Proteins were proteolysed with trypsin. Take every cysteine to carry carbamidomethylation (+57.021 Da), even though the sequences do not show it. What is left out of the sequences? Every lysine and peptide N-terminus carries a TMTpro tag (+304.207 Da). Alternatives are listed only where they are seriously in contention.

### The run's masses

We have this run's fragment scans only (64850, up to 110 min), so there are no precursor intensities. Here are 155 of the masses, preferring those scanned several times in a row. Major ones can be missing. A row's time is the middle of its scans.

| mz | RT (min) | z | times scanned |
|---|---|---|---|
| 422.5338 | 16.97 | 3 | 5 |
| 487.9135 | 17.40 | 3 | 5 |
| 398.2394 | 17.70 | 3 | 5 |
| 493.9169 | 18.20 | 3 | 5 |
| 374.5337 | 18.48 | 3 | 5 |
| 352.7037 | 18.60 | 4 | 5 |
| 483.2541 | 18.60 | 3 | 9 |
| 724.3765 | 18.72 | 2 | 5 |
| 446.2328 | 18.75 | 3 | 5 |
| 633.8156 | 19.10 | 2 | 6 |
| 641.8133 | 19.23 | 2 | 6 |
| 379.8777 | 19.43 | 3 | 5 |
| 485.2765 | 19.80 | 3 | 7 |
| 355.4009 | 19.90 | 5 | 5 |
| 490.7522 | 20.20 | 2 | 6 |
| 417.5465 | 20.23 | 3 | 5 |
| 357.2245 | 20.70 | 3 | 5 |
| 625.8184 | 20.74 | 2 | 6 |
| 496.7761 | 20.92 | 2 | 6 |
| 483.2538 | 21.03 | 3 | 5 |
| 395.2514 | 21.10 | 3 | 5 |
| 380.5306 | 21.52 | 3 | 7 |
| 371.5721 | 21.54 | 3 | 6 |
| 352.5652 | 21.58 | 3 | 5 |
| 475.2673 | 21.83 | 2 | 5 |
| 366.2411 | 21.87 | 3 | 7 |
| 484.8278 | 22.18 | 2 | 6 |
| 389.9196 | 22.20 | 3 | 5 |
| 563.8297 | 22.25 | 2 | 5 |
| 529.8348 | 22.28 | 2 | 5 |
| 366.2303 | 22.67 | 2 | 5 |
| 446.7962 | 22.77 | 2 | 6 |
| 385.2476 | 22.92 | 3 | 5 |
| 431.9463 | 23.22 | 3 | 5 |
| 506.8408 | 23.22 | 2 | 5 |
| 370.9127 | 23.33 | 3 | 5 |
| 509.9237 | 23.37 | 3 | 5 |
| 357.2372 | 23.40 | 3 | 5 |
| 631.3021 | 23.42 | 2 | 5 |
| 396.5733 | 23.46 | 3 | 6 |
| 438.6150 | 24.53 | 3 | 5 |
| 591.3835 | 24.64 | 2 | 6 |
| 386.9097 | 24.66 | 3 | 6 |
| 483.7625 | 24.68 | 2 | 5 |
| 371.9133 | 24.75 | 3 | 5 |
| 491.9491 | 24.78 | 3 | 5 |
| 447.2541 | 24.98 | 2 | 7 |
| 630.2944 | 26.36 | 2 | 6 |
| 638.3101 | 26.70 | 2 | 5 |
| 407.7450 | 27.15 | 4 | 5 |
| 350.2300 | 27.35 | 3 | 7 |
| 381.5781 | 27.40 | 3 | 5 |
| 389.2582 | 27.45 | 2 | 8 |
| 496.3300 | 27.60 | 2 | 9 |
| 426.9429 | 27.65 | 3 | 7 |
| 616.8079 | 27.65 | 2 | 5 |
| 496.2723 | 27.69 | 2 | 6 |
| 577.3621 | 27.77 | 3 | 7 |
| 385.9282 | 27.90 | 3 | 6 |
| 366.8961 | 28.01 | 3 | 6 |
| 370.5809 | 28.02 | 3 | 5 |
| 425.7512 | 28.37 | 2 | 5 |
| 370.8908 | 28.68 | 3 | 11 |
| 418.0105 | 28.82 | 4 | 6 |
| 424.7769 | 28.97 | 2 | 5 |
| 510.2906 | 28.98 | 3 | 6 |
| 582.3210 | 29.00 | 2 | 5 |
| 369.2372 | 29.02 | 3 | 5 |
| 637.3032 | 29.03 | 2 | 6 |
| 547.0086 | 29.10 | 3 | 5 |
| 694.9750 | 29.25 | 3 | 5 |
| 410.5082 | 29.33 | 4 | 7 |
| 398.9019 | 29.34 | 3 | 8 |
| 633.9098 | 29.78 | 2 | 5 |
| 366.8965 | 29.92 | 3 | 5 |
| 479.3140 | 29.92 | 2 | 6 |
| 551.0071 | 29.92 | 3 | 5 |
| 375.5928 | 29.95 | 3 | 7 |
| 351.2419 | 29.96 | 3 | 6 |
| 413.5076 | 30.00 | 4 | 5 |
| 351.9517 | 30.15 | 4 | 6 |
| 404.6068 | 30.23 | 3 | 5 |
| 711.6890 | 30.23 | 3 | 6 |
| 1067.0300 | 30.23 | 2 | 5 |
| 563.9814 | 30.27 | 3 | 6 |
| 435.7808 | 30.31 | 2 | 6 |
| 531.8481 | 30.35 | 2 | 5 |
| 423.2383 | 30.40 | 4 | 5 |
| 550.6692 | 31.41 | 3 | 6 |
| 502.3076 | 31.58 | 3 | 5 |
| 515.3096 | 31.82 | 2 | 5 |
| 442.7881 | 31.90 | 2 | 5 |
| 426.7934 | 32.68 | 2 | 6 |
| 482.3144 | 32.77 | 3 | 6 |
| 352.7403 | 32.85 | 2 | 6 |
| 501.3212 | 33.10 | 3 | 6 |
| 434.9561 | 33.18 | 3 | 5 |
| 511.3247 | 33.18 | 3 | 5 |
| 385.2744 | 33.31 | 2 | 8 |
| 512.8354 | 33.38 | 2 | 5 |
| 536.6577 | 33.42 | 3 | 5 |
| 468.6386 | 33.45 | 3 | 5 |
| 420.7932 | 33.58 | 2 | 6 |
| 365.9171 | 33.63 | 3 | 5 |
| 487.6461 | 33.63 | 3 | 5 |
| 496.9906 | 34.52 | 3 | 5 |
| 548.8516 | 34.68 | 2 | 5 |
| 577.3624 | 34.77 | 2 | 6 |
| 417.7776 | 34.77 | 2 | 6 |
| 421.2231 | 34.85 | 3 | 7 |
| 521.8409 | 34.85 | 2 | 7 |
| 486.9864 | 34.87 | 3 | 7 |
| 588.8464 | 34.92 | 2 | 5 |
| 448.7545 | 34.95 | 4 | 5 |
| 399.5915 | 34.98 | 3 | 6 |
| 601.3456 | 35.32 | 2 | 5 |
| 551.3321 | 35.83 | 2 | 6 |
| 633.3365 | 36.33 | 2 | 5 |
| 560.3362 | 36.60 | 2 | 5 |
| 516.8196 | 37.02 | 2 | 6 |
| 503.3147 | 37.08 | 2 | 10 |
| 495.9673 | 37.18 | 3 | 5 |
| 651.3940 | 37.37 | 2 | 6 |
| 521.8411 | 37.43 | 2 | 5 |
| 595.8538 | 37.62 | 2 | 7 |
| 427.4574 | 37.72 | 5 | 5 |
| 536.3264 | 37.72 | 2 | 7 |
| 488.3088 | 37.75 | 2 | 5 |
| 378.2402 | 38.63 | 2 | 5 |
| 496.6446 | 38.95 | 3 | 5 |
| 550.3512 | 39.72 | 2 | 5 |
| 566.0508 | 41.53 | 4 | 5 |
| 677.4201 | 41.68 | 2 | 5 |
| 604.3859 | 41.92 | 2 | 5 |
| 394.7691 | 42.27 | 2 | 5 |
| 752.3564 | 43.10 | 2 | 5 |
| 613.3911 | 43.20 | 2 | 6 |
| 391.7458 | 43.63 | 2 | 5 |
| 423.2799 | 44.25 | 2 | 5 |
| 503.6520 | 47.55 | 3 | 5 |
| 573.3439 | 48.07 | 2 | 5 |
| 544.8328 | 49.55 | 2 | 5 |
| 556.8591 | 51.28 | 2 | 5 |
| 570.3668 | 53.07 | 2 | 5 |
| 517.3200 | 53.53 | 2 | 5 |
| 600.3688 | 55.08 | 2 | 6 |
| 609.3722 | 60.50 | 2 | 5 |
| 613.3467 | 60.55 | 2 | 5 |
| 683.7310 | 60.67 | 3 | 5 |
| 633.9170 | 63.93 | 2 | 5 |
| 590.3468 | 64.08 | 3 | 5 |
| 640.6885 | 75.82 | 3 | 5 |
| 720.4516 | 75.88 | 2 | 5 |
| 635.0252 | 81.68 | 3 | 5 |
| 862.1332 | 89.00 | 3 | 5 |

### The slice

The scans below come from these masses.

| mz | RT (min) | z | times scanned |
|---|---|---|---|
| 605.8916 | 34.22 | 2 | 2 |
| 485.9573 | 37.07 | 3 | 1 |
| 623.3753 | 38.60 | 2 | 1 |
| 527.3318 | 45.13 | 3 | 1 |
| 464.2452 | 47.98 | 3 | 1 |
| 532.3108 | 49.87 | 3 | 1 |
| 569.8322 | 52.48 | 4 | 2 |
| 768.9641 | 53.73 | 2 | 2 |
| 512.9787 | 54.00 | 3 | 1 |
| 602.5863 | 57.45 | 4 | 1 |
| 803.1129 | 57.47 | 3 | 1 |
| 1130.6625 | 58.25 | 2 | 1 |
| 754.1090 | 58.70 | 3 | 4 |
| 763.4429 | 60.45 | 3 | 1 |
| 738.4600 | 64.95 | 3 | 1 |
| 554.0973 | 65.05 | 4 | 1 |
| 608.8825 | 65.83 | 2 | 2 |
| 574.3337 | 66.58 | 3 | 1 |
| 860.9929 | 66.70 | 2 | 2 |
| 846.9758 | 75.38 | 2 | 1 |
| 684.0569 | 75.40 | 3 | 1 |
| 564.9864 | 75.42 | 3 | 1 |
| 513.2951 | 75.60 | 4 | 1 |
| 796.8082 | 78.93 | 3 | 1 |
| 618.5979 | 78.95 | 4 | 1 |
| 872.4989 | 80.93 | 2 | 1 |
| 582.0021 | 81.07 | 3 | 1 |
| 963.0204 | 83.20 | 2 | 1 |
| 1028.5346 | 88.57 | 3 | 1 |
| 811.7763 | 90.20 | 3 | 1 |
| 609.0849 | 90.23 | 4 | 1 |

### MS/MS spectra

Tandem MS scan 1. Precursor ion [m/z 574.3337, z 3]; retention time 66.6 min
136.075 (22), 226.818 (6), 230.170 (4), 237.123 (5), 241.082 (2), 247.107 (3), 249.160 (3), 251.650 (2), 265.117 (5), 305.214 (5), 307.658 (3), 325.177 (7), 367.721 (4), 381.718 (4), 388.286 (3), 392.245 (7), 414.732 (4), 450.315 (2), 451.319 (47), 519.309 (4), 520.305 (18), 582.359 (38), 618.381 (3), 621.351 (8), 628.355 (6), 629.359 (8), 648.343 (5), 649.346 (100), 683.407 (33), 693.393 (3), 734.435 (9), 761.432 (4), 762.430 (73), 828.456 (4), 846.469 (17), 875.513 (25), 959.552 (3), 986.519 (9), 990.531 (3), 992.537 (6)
Likeliest peptide: SQEIIYTMK
Confidence: 99%
Annotated peaks: 451.32: y1, 582.36: y2, 683.41: y3, 846.47: y4, 959.55: y5, 392.25: b1, 520.31: b2, 649.35: b3, 762.43: b4, 875.51: b5, 828.46: y4-H2O, 414.73: y4-H2O^2+, 621.35: a3, 734.44: a4, 237.12: YT-CO internal, 247.11: YT-H2O internal, 265.12: YT internal, 136.08: Imm-Y, 305.21: cleaved tag

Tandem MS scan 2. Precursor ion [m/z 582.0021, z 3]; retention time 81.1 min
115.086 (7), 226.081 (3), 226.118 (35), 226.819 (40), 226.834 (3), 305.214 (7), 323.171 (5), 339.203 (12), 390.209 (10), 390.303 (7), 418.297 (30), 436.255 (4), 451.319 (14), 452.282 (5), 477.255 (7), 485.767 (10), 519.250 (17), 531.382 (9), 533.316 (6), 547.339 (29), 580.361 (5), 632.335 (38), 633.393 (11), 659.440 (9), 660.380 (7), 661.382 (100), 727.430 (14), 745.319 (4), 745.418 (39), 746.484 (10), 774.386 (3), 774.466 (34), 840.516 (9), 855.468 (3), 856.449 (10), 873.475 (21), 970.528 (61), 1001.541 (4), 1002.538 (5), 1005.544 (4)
Likeliest peptide: IENIPQILEQSR
Confidence: 99%
Annotated peaks: 390.21: y3, 519.25: y4, 632.34: y5, 745.42: y6, 873.48: y7, 970.53: y8, 485.77: y8^2+, 418.30: b1, 547.34: b2, 661.38: b3, 774.47: b4, 855.47: y7-H2O, 856.45: y7-NH3, 477.26: y8-NH3^2+, 390.30: a1, 633.39: a3, 226.12: PQ internal, 339.20: IPQ internal, 452.28: IPQI internal, 305.21: cleaved tag

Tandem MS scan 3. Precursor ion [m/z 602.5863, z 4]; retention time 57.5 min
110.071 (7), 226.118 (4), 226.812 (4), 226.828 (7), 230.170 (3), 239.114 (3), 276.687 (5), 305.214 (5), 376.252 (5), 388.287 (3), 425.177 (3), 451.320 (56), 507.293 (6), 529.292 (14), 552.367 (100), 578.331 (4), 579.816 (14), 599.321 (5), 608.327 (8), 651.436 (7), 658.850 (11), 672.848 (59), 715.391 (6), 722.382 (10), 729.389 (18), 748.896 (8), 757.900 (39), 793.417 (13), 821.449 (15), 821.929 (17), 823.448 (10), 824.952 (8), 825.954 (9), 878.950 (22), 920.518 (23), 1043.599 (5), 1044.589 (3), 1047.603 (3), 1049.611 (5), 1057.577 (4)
Likeliest peptide: AMAGSVVHTGEIGAGNVTK
Confidence: 99%
Annotated peaks: 451.32: y1, 552.37: y2, 276.69: y2^2+, 651.44: y3, 376.25: b1, 507.29: b2, 578.33: b3, 722.38: b5, 821.45: b6, 920.52: b7, 1057.58: b8, 529.29: b8^2+, 579.82: b9^2+, 608.33: b10^2+, 672.85: b11^2+, 729.39: b12^2+, 757.90: b13^2+, 793.42: b14^2+, 821.93: b15^2+, 878.95: b16^2+, 599.32: b10-H2O^2+, 748.90: b13-H2O^2+, 239.11: HT internal, 425.18: HTGE internal, 110.07: Imm-H, 305.21: cleaved tag

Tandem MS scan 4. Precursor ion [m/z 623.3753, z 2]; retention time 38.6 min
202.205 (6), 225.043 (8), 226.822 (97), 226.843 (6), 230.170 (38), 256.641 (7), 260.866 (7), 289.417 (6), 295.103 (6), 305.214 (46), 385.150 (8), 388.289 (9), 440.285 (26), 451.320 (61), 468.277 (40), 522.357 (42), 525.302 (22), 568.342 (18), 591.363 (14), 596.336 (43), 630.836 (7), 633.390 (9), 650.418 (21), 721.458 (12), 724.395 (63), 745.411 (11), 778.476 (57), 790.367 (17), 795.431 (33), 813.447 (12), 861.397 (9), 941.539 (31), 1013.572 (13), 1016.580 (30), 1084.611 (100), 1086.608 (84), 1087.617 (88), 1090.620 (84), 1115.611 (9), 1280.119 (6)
Likeliest peptide: not identified

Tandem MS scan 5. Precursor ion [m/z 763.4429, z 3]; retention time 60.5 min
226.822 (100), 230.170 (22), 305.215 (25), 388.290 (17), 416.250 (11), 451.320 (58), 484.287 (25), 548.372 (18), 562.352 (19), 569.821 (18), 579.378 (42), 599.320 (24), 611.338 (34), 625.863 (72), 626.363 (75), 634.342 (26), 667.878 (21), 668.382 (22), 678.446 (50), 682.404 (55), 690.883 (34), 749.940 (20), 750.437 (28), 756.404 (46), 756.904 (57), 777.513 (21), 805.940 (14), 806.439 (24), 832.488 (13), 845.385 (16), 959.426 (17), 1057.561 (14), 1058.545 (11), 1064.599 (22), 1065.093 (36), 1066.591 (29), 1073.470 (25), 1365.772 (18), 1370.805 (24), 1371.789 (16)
Likeliest peptide: KDDGNT(fo)IMVVQK
Confidence: 90%
Annotated peaks: 451.32: y1, 579.38: y2, 678.45: y3, 777.51: y4, 484.29: b3^2+, 569.82: b5^2+, 634.34: b6^2+, 690.88: b7^2+, 756.40: b8^2+, 805.94: b9^2+, 562.35: y2-NH3, 305.22: cleaved tag, 756.90: b8^2+ M+1, 806.44: b9^2+ M+1

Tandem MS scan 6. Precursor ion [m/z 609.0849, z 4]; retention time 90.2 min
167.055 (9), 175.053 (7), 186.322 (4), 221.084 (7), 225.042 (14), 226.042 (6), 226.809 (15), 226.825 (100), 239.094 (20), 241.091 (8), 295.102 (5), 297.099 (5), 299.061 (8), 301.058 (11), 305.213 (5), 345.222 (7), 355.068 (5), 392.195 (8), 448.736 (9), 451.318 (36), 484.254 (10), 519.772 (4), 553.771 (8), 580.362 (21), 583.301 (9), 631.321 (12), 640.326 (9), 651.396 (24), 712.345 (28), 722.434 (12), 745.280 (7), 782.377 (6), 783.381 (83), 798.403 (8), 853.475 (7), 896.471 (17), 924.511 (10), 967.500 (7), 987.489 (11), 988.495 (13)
Likeliest peptide: YDEALAAGTTLVAMAAEK
Confidence: 99%
Annotated peaks: 451.32: y1, 580.36: y2, 651.40: y3, 722.43: y4, 853.48: y5, 924.51: y6, 583.30: b2, 712.35: b3, 783.38: b4, 896.47: b5, 967.50: b6, 305.21: cleaved tag

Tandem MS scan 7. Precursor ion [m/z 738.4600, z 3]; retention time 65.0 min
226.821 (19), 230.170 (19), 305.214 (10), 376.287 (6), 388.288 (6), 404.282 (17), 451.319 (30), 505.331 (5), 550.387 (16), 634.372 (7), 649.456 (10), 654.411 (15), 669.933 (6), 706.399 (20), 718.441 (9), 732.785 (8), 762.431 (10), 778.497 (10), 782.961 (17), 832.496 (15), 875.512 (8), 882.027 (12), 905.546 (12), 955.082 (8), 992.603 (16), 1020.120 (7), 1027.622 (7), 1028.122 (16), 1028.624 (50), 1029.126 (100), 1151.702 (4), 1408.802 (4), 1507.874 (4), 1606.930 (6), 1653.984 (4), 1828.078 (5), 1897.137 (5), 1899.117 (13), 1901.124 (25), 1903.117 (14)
Likeliest peptide: VTEQLKQEVVK
Confidence: 99%
Annotated peaks: 451.32: y1, 550.39: y2, 649.46: y3, 778.50: y4, 669.93: y6^2+, 905.55: y10^2+, 404.28: b1, 505.33: b2, 634.37: b3, 762.43: b4, 875.51: b5, 654.41: b6^2+, 718.44: b7^2+, 782.96: b8^2+, 832.50: b9^2+, 882.03: b10^2+, 376.29: a1, 732.79: p-NH3^3+, 305.21: cleaved tag

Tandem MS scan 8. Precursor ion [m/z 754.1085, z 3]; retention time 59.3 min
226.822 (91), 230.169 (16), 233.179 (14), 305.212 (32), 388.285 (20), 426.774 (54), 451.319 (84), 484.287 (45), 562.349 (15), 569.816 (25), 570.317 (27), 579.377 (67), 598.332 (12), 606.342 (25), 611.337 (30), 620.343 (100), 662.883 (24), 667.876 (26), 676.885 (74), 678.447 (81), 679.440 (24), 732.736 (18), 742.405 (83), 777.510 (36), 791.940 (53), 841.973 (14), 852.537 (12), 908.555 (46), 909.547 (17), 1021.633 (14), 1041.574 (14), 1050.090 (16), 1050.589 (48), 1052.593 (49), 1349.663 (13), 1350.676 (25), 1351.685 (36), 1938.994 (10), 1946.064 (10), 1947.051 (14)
Relative to scan 5, this peptide measures about 28.00 Da lighter. The peaks in common include that scan's b3^2+, b5^2+, y1, y2, y3 and y4. Shifted by that mass, divided by the ion's charge: that scan's b6^2+ to 620.34, b7^2+ to 676.89, b8^2+ to 742.41, b9^2+ to 791.94.
Likeliest peptide: KDDGNTIMVVQK
Confidence: 99%
Annotated peaks: 451.32: y1, 579.38: y2, 678.45: y3, 777.51: y4, 908.56: y5, 1021.63: y6, 852.54: b2, 426.77: b2^2+, 484.29: b3^2+, 569.82: b5^2+, 620.34: b6^2+, 676.89: b7^2+, 742.41: b8^2+, 791.94: b9^2+, 562.35: y2-NH3, 611.34: b6-H2O^2+, 667.88: b7-H2O^2+, 305.21: cleaved tag, 570.32: b5^2+ M+1

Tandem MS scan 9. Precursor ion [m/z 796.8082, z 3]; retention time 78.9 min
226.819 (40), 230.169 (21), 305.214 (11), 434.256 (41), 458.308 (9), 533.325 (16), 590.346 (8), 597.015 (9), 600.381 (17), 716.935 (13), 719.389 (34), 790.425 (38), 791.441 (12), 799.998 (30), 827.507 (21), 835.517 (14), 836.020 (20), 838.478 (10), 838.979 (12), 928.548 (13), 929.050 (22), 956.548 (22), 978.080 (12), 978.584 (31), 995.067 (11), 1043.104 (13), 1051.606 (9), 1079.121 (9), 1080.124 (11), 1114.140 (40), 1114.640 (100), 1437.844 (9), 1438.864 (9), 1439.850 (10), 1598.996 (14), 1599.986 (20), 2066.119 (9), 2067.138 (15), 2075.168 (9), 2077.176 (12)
Likeliest peptide: EVGEAPLKENLAAGLLR
Confidence: 99%
Annotated peaks: 458.31: y4, 600.38: y6, 827.51: y8, 956.55: y9, 1599.00: y12, 800.00: y12^2+, 835.52: y13^2+, 928.55: y15^2+, 978.08: y16^2+, 434.26: b1, 533.33: b2, 590.35: b3, 719.39: b4, 790.43: b5, 716.94: b8^2+, 838.48: b10^2+, 305.21: cleaved tag, 836.02: y13^2+ M+1, 838.98: b10^2+ M+1, 929.05: y15^2+ M+1, 1599.99: y12 M+1

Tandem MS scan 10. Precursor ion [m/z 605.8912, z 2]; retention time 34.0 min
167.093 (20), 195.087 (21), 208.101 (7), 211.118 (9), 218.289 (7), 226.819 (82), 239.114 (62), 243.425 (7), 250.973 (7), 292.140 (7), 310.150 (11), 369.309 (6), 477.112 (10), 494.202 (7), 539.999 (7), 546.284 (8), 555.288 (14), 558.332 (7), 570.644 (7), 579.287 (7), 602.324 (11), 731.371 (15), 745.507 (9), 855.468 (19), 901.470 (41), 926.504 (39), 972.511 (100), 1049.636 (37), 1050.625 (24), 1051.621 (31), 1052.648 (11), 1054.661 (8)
Likeliest peptide: no confident match

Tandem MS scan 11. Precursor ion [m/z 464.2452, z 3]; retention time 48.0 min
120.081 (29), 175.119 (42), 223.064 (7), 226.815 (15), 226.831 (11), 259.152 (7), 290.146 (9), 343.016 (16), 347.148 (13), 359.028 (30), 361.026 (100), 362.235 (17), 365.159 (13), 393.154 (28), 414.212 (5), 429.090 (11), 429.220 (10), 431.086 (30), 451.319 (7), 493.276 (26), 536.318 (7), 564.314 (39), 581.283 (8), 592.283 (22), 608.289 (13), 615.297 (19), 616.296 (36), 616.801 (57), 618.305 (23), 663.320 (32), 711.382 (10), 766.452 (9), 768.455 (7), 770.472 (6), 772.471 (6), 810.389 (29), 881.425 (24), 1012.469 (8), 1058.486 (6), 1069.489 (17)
Likeliest peptide: GMAFAYRDR
Confidence: 99%
Annotated peaks: 175.12: y1, 290.15: y2, 414.21: y6^2+, 362.24: b1, 493.28: b2, 564.31: b3, 711.38: b4, 429.22: y3-NH3, 592.28: y4-NH3, 663.32: y5-NH3, 810.39: y6-NH3, 881.43: y7-NH3, 1012.47: y8-NH3, 536.32: a3, 120.08: Imm-F

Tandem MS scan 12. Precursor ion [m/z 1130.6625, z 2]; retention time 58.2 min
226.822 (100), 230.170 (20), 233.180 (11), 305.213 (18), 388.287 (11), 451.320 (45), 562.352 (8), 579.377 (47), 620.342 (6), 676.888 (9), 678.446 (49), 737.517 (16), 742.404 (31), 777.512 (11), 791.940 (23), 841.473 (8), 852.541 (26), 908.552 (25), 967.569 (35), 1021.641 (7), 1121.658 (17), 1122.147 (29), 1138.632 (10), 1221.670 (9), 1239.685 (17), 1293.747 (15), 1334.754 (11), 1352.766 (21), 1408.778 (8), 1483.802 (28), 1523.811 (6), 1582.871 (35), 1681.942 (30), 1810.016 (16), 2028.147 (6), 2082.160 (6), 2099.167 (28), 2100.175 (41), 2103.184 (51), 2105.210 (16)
The same neutral mass as scan 8, in a different charge state. Shared peaks include scan 8's b8^2+, b9^2+, y1, y2, y3, y4, y5 and y6.
Likeliest peptide: KDDGNTIMVVQK
Confidence: 99%
Annotated peaks: 451.32: y1, 579.38: y2, 678.45: y3, 777.51: y4, 908.55: y5, 1021.64: y6, 1293.75: y9, 1408.78: y10, 1523.81: y11, 737.52: b1, 852.54: b2, 967.57: b3, 1138.63: b5, 1239.69: b6, 620.34: b6^2+, 1352.77: b7, 676.89: b7^2+, 1483.80: b8, 742.40: b8^2+, 1582.87: b9, 791.94: b9^2+, 1681.94: b10, 841.47: b10^2+, 1810.02: b11, 562.35: y2-NH3, 1221.67: b6-H2O, 1334.75: b7-H2O, 1121.66: p-H2O^2+, 1122.15: p-NH3^2+, 305.21: cleaved tag

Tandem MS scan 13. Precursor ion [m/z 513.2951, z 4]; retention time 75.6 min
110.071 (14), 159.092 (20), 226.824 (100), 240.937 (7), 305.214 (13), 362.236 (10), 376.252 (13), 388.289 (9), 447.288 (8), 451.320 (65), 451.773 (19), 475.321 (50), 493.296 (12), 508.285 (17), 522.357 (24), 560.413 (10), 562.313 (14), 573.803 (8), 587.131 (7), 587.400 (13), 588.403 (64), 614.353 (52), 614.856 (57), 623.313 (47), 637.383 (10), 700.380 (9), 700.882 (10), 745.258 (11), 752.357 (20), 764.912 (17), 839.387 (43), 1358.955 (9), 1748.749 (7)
Likeliest peptide: AADALRLPDWDAK
Confidence: 99%
Annotated peaks: 451.32: y1, 522.36: y2, 637.38: y3, 376.25: b1, 447.29: b2, 562.31: b3, 451.77: b6^2+, 614.35: b9^2+, 764.91: b11^2+, 159.09: Imm-W, 305.21: cleaved tag, 614.86: b9^2+ M+1

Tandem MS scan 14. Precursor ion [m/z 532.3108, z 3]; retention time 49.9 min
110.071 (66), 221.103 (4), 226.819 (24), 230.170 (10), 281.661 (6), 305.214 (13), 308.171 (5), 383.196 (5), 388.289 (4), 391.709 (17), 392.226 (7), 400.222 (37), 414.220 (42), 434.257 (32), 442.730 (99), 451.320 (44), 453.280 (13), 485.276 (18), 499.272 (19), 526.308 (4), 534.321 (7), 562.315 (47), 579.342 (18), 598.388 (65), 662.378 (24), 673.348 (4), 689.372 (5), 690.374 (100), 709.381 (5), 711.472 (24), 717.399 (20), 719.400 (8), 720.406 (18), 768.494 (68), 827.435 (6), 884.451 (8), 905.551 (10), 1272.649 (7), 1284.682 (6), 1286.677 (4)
Likeliest peptide: EQQHGLFK
Confidence: 99%
Annotated peaks: 451.32: y1, 598.39: y2, 711.47: y3, 768.49: y4, 905.55: y5, 453.28: y5^2+, 434.26: b1, 562.32: b2, 690.37: b3, 827.44: b4, 414.22: b4^2+, 884.45: b5, 442.73: b5^2+, 499.27: b6^2+, 673.35: b3-NH3, 534.32: a2, 662.38: a3, 526.31: p-H2O^3+, 308.17: HGL internal, 110.07: Imm-H, 305.21: cleaved tag

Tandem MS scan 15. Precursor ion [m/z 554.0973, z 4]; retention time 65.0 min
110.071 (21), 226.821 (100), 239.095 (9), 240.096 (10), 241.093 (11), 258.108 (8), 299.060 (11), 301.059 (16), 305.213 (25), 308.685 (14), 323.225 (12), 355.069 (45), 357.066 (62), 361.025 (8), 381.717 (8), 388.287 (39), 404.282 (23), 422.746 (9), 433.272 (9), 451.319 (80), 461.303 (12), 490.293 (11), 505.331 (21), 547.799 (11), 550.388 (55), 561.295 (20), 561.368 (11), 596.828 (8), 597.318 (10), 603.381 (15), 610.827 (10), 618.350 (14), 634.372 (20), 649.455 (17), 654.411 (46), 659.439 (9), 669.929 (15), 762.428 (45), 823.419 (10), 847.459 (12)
Same neutral mass as scan 7, in a different charge state and at about the same time. Recurring here: that scan's b2, b3, b4, b6^2+, y1, y2, y3 and y6^2+.
Likeliest peptide: VTEQLKQEVVK
Confidence: 99%
Annotated peaks: 451.32: y1, 550.39: y2, 649.46: y3, 669.93: y6^2+, 404.28: b1, 505.33: b2, 634.37: b3, 762.43: b4, 654.41: b6^2+, 305.21: cleaved tag

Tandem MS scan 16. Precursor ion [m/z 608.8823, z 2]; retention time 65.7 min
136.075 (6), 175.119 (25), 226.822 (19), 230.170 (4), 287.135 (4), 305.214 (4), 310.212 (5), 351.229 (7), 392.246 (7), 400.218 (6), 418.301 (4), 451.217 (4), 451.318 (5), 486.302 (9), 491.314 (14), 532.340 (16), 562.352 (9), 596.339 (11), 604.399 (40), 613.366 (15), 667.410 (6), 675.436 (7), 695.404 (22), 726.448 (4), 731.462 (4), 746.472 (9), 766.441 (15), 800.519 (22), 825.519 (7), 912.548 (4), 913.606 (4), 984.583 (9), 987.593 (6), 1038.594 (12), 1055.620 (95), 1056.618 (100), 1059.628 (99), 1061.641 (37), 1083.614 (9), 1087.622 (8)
Likeliest peptide: SVLPVIER
Confidence: 99%
Annotated peaks: 175.12: y1, 613.37: y5, 726.45: y6, 825.52: y7, 392.25: b1, 491.31: b2, 604.40: b3, 800.52: b5, 913.61: b6, 287.14: y2-NH3, 400.22: y3-NH3, 596.34: y5-NH3, 310.21: VLP internal, 305.21: cleaved tag

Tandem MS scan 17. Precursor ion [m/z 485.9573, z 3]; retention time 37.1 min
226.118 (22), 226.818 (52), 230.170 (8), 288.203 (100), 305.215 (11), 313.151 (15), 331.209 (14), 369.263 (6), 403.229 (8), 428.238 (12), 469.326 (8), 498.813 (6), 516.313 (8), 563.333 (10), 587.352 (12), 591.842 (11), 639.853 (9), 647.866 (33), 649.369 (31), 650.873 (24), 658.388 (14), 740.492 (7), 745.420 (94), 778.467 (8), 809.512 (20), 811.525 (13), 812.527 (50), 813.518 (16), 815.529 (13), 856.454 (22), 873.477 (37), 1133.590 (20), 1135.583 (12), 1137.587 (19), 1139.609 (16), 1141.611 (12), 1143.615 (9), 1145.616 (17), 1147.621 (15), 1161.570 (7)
Likeliest peptide: KMAGEGVR
Confidence: 90%
Annotated peaks: 331.21: y3, 369.26: b1^2+, 498.81: b4^2+, 563.33: b5^2+, 591.84: b6^2+, 305.22: cleaved tag

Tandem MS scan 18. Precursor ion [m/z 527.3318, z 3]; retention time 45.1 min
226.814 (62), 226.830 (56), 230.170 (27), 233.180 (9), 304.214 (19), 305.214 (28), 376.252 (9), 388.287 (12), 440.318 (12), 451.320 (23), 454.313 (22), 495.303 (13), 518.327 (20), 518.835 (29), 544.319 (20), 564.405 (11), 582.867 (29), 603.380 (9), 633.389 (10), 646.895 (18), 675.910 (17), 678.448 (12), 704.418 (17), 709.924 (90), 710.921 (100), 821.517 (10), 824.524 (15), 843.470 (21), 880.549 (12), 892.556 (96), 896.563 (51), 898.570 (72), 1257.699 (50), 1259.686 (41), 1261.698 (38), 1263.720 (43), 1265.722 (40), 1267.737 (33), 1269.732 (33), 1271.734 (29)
Likeliest peptide: KGIEQQLR
Confidence: 75%
Annotated peaks: 544.32: y4, 843.47: y7, 454.31: b3^2+, 518.84: b4^2+, 582.87: b5^2+, 646.90: b6^2+, 305.21: cleaved tag

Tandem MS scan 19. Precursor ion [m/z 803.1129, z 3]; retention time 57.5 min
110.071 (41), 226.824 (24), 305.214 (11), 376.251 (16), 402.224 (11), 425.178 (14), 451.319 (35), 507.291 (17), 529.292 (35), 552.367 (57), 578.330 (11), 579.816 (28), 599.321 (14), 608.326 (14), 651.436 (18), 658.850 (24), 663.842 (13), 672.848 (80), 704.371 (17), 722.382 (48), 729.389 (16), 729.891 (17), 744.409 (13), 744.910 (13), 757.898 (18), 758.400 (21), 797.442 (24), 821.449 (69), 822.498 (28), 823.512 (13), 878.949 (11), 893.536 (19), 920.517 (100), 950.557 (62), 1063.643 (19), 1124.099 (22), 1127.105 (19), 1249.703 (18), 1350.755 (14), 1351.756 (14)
Same neutral mass as scan 3, at another charge and at about the same time. Recurring here: scan 3's b10^2+, b11^2+, b12^2+, b13^2+, b16^2+, y1, y2 and y3.
Likeliest peptide: AMAGSVVHTGEIGAGNVTK
Confidence: 99%
Annotated peaks: 451.32: y1, 552.37: y2, 651.44: y3, 822.50: y5, 893.54: y6, 950.56: y7, 1063.64: y8, 1249.70: y10, 1350.76: y11, 744.41: y12^2+, 376.25: b1, 507.29: b2, 578.33: b3, 722.38: b5, 821.45: b6, 920.52: b7, 529.29: b8^2+, 579.82: b9^2+, 608.33: b10^2+, 672.85: b11^2+, 729.39: b12^2+, 757.90: b13^2+, 878.95: b16^2+, 704.37: b5-H2O, 599.32: b10-H2O^2+, 663.84: b11-H2O^2+, 797.44: p-NH3^3+, 425.18: HTGE internal, 110.07: Imm-H, 305.21: cleaved tag, 729.89: b12^2+ M+1, 744.91: y12^2+ M+1, 758.40: b13^2+ M+1, 1351.76: y11 M+1

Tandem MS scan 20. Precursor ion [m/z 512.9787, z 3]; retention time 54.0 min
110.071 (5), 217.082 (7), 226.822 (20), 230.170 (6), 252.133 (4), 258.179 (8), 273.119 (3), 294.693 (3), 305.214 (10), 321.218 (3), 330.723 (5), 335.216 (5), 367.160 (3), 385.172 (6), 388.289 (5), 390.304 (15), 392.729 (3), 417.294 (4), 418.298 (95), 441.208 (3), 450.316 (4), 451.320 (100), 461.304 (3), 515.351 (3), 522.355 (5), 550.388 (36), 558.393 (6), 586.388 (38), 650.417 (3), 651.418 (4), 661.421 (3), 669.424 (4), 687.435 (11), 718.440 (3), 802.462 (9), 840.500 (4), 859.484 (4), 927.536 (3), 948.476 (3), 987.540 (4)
Likeliest peptide: LPATDGQVK
Confidence: 99%
Annotated peaks: 451.32: y1, 550.39: y2, 418.30: b1, 515.35: b2, 586.39: b3, 687.44: b4, 802.46: b5, 859.48: b6, 987.54: b7, 661.42: y3-NH3, 718.44: y4-NH3, 669.42: b4-H2O, 390.30: a1, 558.39: a3, 217.08: TD internal, 385.17: PATD internal, 305.21: cleaved tag

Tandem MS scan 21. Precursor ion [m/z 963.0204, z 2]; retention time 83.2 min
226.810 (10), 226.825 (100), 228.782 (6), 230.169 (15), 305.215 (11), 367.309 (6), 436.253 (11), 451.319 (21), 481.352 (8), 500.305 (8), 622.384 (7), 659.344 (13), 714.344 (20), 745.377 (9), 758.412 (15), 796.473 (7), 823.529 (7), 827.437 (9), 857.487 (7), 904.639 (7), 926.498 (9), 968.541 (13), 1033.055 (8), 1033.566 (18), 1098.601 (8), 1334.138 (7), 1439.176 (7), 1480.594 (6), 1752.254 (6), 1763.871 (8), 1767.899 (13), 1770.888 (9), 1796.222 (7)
Likeliest peptide: MYDIVTEFNGK
Confidence: 99%
Annotated peaks: 451.32: y1, 622.38: y3, 1098.60: y7, 436.25: b1, 714.34: b3, 827.44: b4, 926.50: b5, 305.22: cleaved tag

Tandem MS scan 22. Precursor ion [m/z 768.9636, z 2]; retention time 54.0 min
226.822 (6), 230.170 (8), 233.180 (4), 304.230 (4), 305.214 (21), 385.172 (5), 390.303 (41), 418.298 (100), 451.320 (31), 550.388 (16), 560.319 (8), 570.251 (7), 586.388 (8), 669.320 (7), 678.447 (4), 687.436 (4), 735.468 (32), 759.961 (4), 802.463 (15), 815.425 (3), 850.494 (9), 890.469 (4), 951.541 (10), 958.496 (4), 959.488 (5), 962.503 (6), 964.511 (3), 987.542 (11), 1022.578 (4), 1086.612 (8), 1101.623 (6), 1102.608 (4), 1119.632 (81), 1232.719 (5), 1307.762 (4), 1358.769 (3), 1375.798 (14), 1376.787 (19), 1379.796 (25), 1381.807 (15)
Same neutral mass as scan 20, at another charge and at about the same time. Shared peaks include scan 20's b1, b3, b4, b5, b7, y1 and y2.
Likeliest peptide: LPATDGQVK
Confidence: 99%
Annotated peaks: 451.32: y1, 550.39: y2, 678.45: y3, 735.47: y4, 850.49: y5, 951.54: y6, 1022.58: y7, 1119.63: y8, 560.32: y8^2+, 418.30: b1, 586.39: b3, 687.44: b4, 802.46: b5, 987.54: b7, 1086.61: b8, 1101.62: y8-H2O, 1102.61: y8-NH3, 390.30: a1, 759.96: p-H2O^2+, 385.17: PATD internal, 570.25: PATDGQ internal, 305.21: cleaved tag

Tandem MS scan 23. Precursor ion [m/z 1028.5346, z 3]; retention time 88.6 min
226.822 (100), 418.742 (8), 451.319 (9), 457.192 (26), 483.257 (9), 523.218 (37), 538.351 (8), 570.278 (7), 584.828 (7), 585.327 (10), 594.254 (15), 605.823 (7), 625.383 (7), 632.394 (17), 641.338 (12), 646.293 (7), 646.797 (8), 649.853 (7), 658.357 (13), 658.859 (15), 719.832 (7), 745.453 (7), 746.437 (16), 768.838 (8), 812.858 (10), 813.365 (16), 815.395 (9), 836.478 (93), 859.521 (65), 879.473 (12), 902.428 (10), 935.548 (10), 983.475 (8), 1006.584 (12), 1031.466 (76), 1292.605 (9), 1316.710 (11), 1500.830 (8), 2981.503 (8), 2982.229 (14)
Likeliest peptide: TM(ox)DFSEPYFDAVQLIAVPNSSK
Confidence: 90%
Annotated peaks: 451.32: y1, 538.35: y2, 625.38: y3, 836.48: y5, 418.74: y5^2+, 935.55: y6, 1006.58: y7, 815.40: b4, 902.43: b5, 1031.47: b6, 523.22: PYFD internal, 594.25: PYFDA internal

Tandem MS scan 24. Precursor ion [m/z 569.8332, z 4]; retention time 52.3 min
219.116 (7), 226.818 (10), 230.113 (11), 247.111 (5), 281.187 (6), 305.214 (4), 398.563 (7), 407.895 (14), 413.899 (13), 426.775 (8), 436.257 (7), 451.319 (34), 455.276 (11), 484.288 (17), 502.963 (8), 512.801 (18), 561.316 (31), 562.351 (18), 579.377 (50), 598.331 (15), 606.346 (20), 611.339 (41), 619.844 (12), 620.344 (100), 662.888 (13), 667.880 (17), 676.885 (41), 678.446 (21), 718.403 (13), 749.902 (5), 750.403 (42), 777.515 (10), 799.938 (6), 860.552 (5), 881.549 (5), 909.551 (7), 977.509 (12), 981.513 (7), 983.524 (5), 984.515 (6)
Against scan 12, the neutral mass is about 15.99 Da heavier. Shared peaks include that scan's b6^2+, b7^2+, y1, y2, y3 and y4. Shifted by that mass, divided by the ion's charge: scan 12's b8^2+ to 750.40, b9^2+ to 799.94.
Likeliest peptide: KDDGNTIM(ox)VVQK
Confidence: 99%
Annotated peaks: 451.32: y1, 579.38: y2, 678.45: y3, 777.52: y4, 426.78: b2^2+, 484.29: b3^2+, 512.80: b4^2+, 620.34: b6^2+, 676.89: b7^2+, 750.40: b8^2+, 799.94: b9^2+, 562.35: y2-NH3, 860.55: y5-CH4SO, 611.34: b6-H2O^2+, 667.88: b7-H2O^2+, 219.12: M(ox)V-CO internal, 247.11: M(ox)V internal, 305.21: cleaved tag

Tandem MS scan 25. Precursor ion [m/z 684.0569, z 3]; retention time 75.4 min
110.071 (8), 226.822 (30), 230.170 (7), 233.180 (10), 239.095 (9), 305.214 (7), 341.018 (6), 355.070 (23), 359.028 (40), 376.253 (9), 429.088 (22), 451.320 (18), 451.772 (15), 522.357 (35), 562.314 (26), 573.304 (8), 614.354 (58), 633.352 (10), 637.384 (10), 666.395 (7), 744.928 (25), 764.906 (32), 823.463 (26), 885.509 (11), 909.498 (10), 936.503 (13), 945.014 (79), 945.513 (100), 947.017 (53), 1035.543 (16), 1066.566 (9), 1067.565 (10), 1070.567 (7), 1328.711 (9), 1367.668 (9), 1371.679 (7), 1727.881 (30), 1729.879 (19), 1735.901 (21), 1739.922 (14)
The same neutral mass as scan 13, at another charge and at about the same time. Recurring here: scan 13's b1, b3, b6^2+, b9^2+, b11^2+, y1, y2 and y3.
Likeliest peptide: AADALRLPDWDAK
Confidence: 99%
Annotated peaks: 451.32: y1, 522.36: y2, 637.38: y3, 823.46: y4, 1035.54: y6, 744.93: y10^2+, 376.25: b1, 562.31: b3, 633.35: b4, 451.77: b6^2+, 614.35: b9^2+, 764.91: b11^2+, 885.51: b6-NH3, 305.21: cleaved tag

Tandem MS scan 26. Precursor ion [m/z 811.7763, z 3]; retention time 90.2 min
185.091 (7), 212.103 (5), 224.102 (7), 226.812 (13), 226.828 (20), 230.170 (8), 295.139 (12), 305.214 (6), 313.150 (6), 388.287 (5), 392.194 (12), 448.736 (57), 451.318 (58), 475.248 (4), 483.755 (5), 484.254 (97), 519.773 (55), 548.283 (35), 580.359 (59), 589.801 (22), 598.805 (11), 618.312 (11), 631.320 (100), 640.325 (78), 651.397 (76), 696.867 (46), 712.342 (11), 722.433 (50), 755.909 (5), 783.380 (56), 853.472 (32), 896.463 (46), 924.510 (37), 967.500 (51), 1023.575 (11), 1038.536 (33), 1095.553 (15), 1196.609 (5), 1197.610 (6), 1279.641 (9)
Same neutral mass as scan 6, in a different charge state and at about the same time. Shared peaks include scan 6's b5, b6, y1, y2, y3, y4, y5 and y6.
Likeliest peptide: YDEALAAGTTLVAMAAEK
Confidence: 99%
Annotated peaks: 451.32: y1, 580.36: y2, 651.40: y3, 722.43: y4, 853.47: y5, 924.51: y6, 1023.58: y7, 712.34: b3, 783.38: b4, 896.46: b5, 967.50: b6, 1038.54: b7, 1095.55: b8, 1196.61: b9, 1279.64: b10-H2O, 305.21: cleaved tag, 1197.61: b9 M+1

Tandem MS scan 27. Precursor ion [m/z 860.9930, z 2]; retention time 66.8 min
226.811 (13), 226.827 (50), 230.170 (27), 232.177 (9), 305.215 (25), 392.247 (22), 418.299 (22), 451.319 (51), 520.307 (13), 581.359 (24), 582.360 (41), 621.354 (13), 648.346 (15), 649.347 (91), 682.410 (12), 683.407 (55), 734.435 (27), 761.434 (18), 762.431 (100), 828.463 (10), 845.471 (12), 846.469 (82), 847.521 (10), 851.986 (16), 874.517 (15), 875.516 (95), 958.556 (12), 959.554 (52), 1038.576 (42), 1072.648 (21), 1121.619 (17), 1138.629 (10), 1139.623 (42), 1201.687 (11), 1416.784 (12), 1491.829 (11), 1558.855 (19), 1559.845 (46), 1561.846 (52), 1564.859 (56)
The same neutral mass as scan 1, at another charge and at about the same time. Shared peaks include that scan's b3, b4, b5, y1, y2, y3, y4 and y5.
Likeliest peptide: SQEIIYTMK
Confidence: 99%
Annotated peaks: 451.32: y1, 582.36: y2, 683.41: y3, 846.47: y4, 959.55: y5, 1072.65: y6, 1201.69: y7, 392.25: b1, 520.31: b2, 649.35: b3, 762.43: b4, 875.52: b5, 1038.58: b6, 1139.62: b7, 828.46: y4-H2O, 1121.62: b7-H2O, 621.35: a3, 734.44: a4, 847.52: a5, 851.99: p-H2O^2+, 305.22: cleaved tag

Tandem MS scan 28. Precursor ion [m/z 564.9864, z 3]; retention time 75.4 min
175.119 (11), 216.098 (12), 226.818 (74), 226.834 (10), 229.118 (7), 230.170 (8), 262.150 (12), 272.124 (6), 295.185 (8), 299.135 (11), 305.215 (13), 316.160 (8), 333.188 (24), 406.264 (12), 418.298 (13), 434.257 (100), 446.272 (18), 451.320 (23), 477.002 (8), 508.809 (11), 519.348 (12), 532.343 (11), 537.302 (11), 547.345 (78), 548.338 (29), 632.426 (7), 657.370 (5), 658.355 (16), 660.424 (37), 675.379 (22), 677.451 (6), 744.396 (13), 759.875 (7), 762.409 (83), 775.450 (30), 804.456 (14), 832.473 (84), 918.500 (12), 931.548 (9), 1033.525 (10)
Likeliest peptide: ELLDGVSQTLASR
Confidence: 99%
Annotated peaks: 175.12: y1, 262.15: y2, 333.19: y3, 446.27: y4, 675.38: y6, 762.41: y7, 918.50: y9, 1033.53: y10, 434.26: b1, 547.35: b2, 660.42: b3, 775.45: b4, 832.47: b5, 931.55: b6, 316.16: y3-NH3, 657.37: y6-H2O, 658.36: y6-NH3, 744.40: y7-H2O, 406.26: a1, 519.35: a2, 632.43: a3, 216.10: SQ internal, 229.12: LD internal, 272.12: DGV internal, 305.22: cleaved tag

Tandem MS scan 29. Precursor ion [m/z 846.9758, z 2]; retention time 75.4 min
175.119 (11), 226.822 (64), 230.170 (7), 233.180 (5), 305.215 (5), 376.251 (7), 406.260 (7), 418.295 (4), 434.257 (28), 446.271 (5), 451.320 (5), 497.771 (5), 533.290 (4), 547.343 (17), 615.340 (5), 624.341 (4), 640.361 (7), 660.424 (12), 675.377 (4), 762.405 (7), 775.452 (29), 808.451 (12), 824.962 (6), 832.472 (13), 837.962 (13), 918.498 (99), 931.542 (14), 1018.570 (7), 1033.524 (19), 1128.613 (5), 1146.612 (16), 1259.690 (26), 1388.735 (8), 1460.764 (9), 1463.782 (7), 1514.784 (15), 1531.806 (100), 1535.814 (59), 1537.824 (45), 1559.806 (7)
The same neutral mass as scan 28, at another charge and at about the same time. Recurring here: that scan's b5, b6, y1, y4, y6, y7, y9 and y10.
Likeliest peptide: ELLDGVSQTLASR
Confidence: 99%
Annotated peaks: 175.12: y1, 446.27: y4, 675.38: y6, 762.41: y7, 918.50: y9, 1033.52: y10, 1259.69: y12, 434.26: b1, 547.34: b2, 660.42: b3, 775.45: b4, 832.47: b5, 931.54: b6, 1018.57: b7, 1128.61: b8-H2O, 406.26: a1, 837.96: p-H2O^2+, 305.22: cleaved tag

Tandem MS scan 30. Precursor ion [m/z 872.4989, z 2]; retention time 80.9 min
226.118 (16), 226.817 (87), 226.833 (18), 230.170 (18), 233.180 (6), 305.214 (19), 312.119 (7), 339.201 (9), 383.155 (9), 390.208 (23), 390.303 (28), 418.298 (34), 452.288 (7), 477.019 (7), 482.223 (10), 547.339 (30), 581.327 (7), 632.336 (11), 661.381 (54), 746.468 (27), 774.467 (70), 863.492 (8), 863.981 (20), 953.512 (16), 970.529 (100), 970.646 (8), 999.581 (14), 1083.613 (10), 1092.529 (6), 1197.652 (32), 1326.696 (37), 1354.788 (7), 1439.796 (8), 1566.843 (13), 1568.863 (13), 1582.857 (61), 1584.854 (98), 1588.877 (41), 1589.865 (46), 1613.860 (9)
The same neutral mass as scan 2, in a different charge state and at about the same time. The peaks in common include scan 2's b1, b2, b3, b4, y3, y5 and y8.
Likeliest peptide: IENIPQILEQSR
Confidence: 99%
Annotated peaks: 390.21: y3, 632.34: y5, 970.53: y8, 1083.61: y9, 1197.65: y10, 1326.70: y11, 418.30: b1, 547.34: b2, 661.38: b3, 774.47: b4, 999.58: b6, 1354.79: b9, 953.51: y8-NH3, 390.30: a1, 746.47: a4, 863.49: p-H2O^2+, 863.98: p-NH3^2+, 226.12: PQ internal, 339.20: IPQ internal, 452.29: IPQI internal, 581.33: PQILE internal, 305.21: cleaved tag

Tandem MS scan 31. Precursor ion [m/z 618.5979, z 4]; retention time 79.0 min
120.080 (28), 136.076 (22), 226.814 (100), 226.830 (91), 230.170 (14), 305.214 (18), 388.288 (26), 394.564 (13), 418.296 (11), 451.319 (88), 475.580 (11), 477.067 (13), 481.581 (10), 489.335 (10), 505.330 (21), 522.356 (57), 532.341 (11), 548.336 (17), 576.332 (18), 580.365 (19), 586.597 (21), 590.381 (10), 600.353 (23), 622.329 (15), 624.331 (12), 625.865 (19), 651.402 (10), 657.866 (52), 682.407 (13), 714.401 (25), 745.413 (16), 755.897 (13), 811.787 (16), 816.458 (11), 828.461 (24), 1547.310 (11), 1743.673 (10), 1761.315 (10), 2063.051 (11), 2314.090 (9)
Likeliest peptide: M(ox)DSLKDLVEFM(ox)AK
Confidence: 99%
Annotated peaks: 451.32: y1, 522.36: y2, 816.46: y4, 600.35: b5^2+, 657.87: b6^2+, 714.40: b7^2+, 828.46: b9^2+, 505.33: y2-NH3, 120.08: Imm-F, 305.21: cleaved tag

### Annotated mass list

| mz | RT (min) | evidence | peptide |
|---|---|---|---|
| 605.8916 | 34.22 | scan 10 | unknown |
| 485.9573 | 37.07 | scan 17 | KMAGEGVR |
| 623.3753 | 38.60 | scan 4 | unknown |
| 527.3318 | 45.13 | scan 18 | KGIEQQLR (uncertain) |
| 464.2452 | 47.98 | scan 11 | GMAFAYRDR |
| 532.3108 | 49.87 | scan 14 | EQQHGLFK |
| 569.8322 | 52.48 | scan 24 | KDDGNTIM(ox)VVQK |
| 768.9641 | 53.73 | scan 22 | LPATDGQVK |
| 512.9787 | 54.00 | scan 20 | LPATDGQVK |
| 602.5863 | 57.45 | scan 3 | AMAGSVVHTGEIGAGNVTK |
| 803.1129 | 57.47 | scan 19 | AMAGSVVHTGEIGAGNVTK |
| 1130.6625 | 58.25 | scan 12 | KDDGNTIMVVQK |
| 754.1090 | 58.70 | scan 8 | KDDGNTIMVVQK |
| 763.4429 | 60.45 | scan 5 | KDDGNT(fo)IMVVQK |
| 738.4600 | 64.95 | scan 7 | VTEQLKQEVVK |
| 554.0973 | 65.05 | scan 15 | VTEQLKQEVVK |
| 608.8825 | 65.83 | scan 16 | SVLPVIER |
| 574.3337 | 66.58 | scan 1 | SQEIIYTMK |
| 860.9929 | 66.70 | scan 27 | SQEIIYTMK |
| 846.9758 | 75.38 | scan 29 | ELLDGVSQTLASR |
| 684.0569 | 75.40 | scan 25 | AADALRLPDWDAK |
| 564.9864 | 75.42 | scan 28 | ELLDGVSQTLASR |
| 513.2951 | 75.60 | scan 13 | AADALRLPDWDAK |
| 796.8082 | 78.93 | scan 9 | EVGEAPLKENLAAGLLR |
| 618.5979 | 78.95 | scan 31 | M(ox)DSLKDLVEFM(ox)AK |
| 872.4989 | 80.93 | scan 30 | IENIPQILEQSR |
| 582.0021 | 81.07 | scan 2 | IENIPQILEQSR |
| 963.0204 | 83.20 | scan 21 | MYDIVTEFNGK |
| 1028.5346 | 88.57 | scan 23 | TM(ox)DFSEPYFDAVQLIAVPNSSK |
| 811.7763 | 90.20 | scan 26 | YDEALAAGTTLVAMAAEK |
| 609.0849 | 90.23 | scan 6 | YDEALAAGTTLVAMAAEK |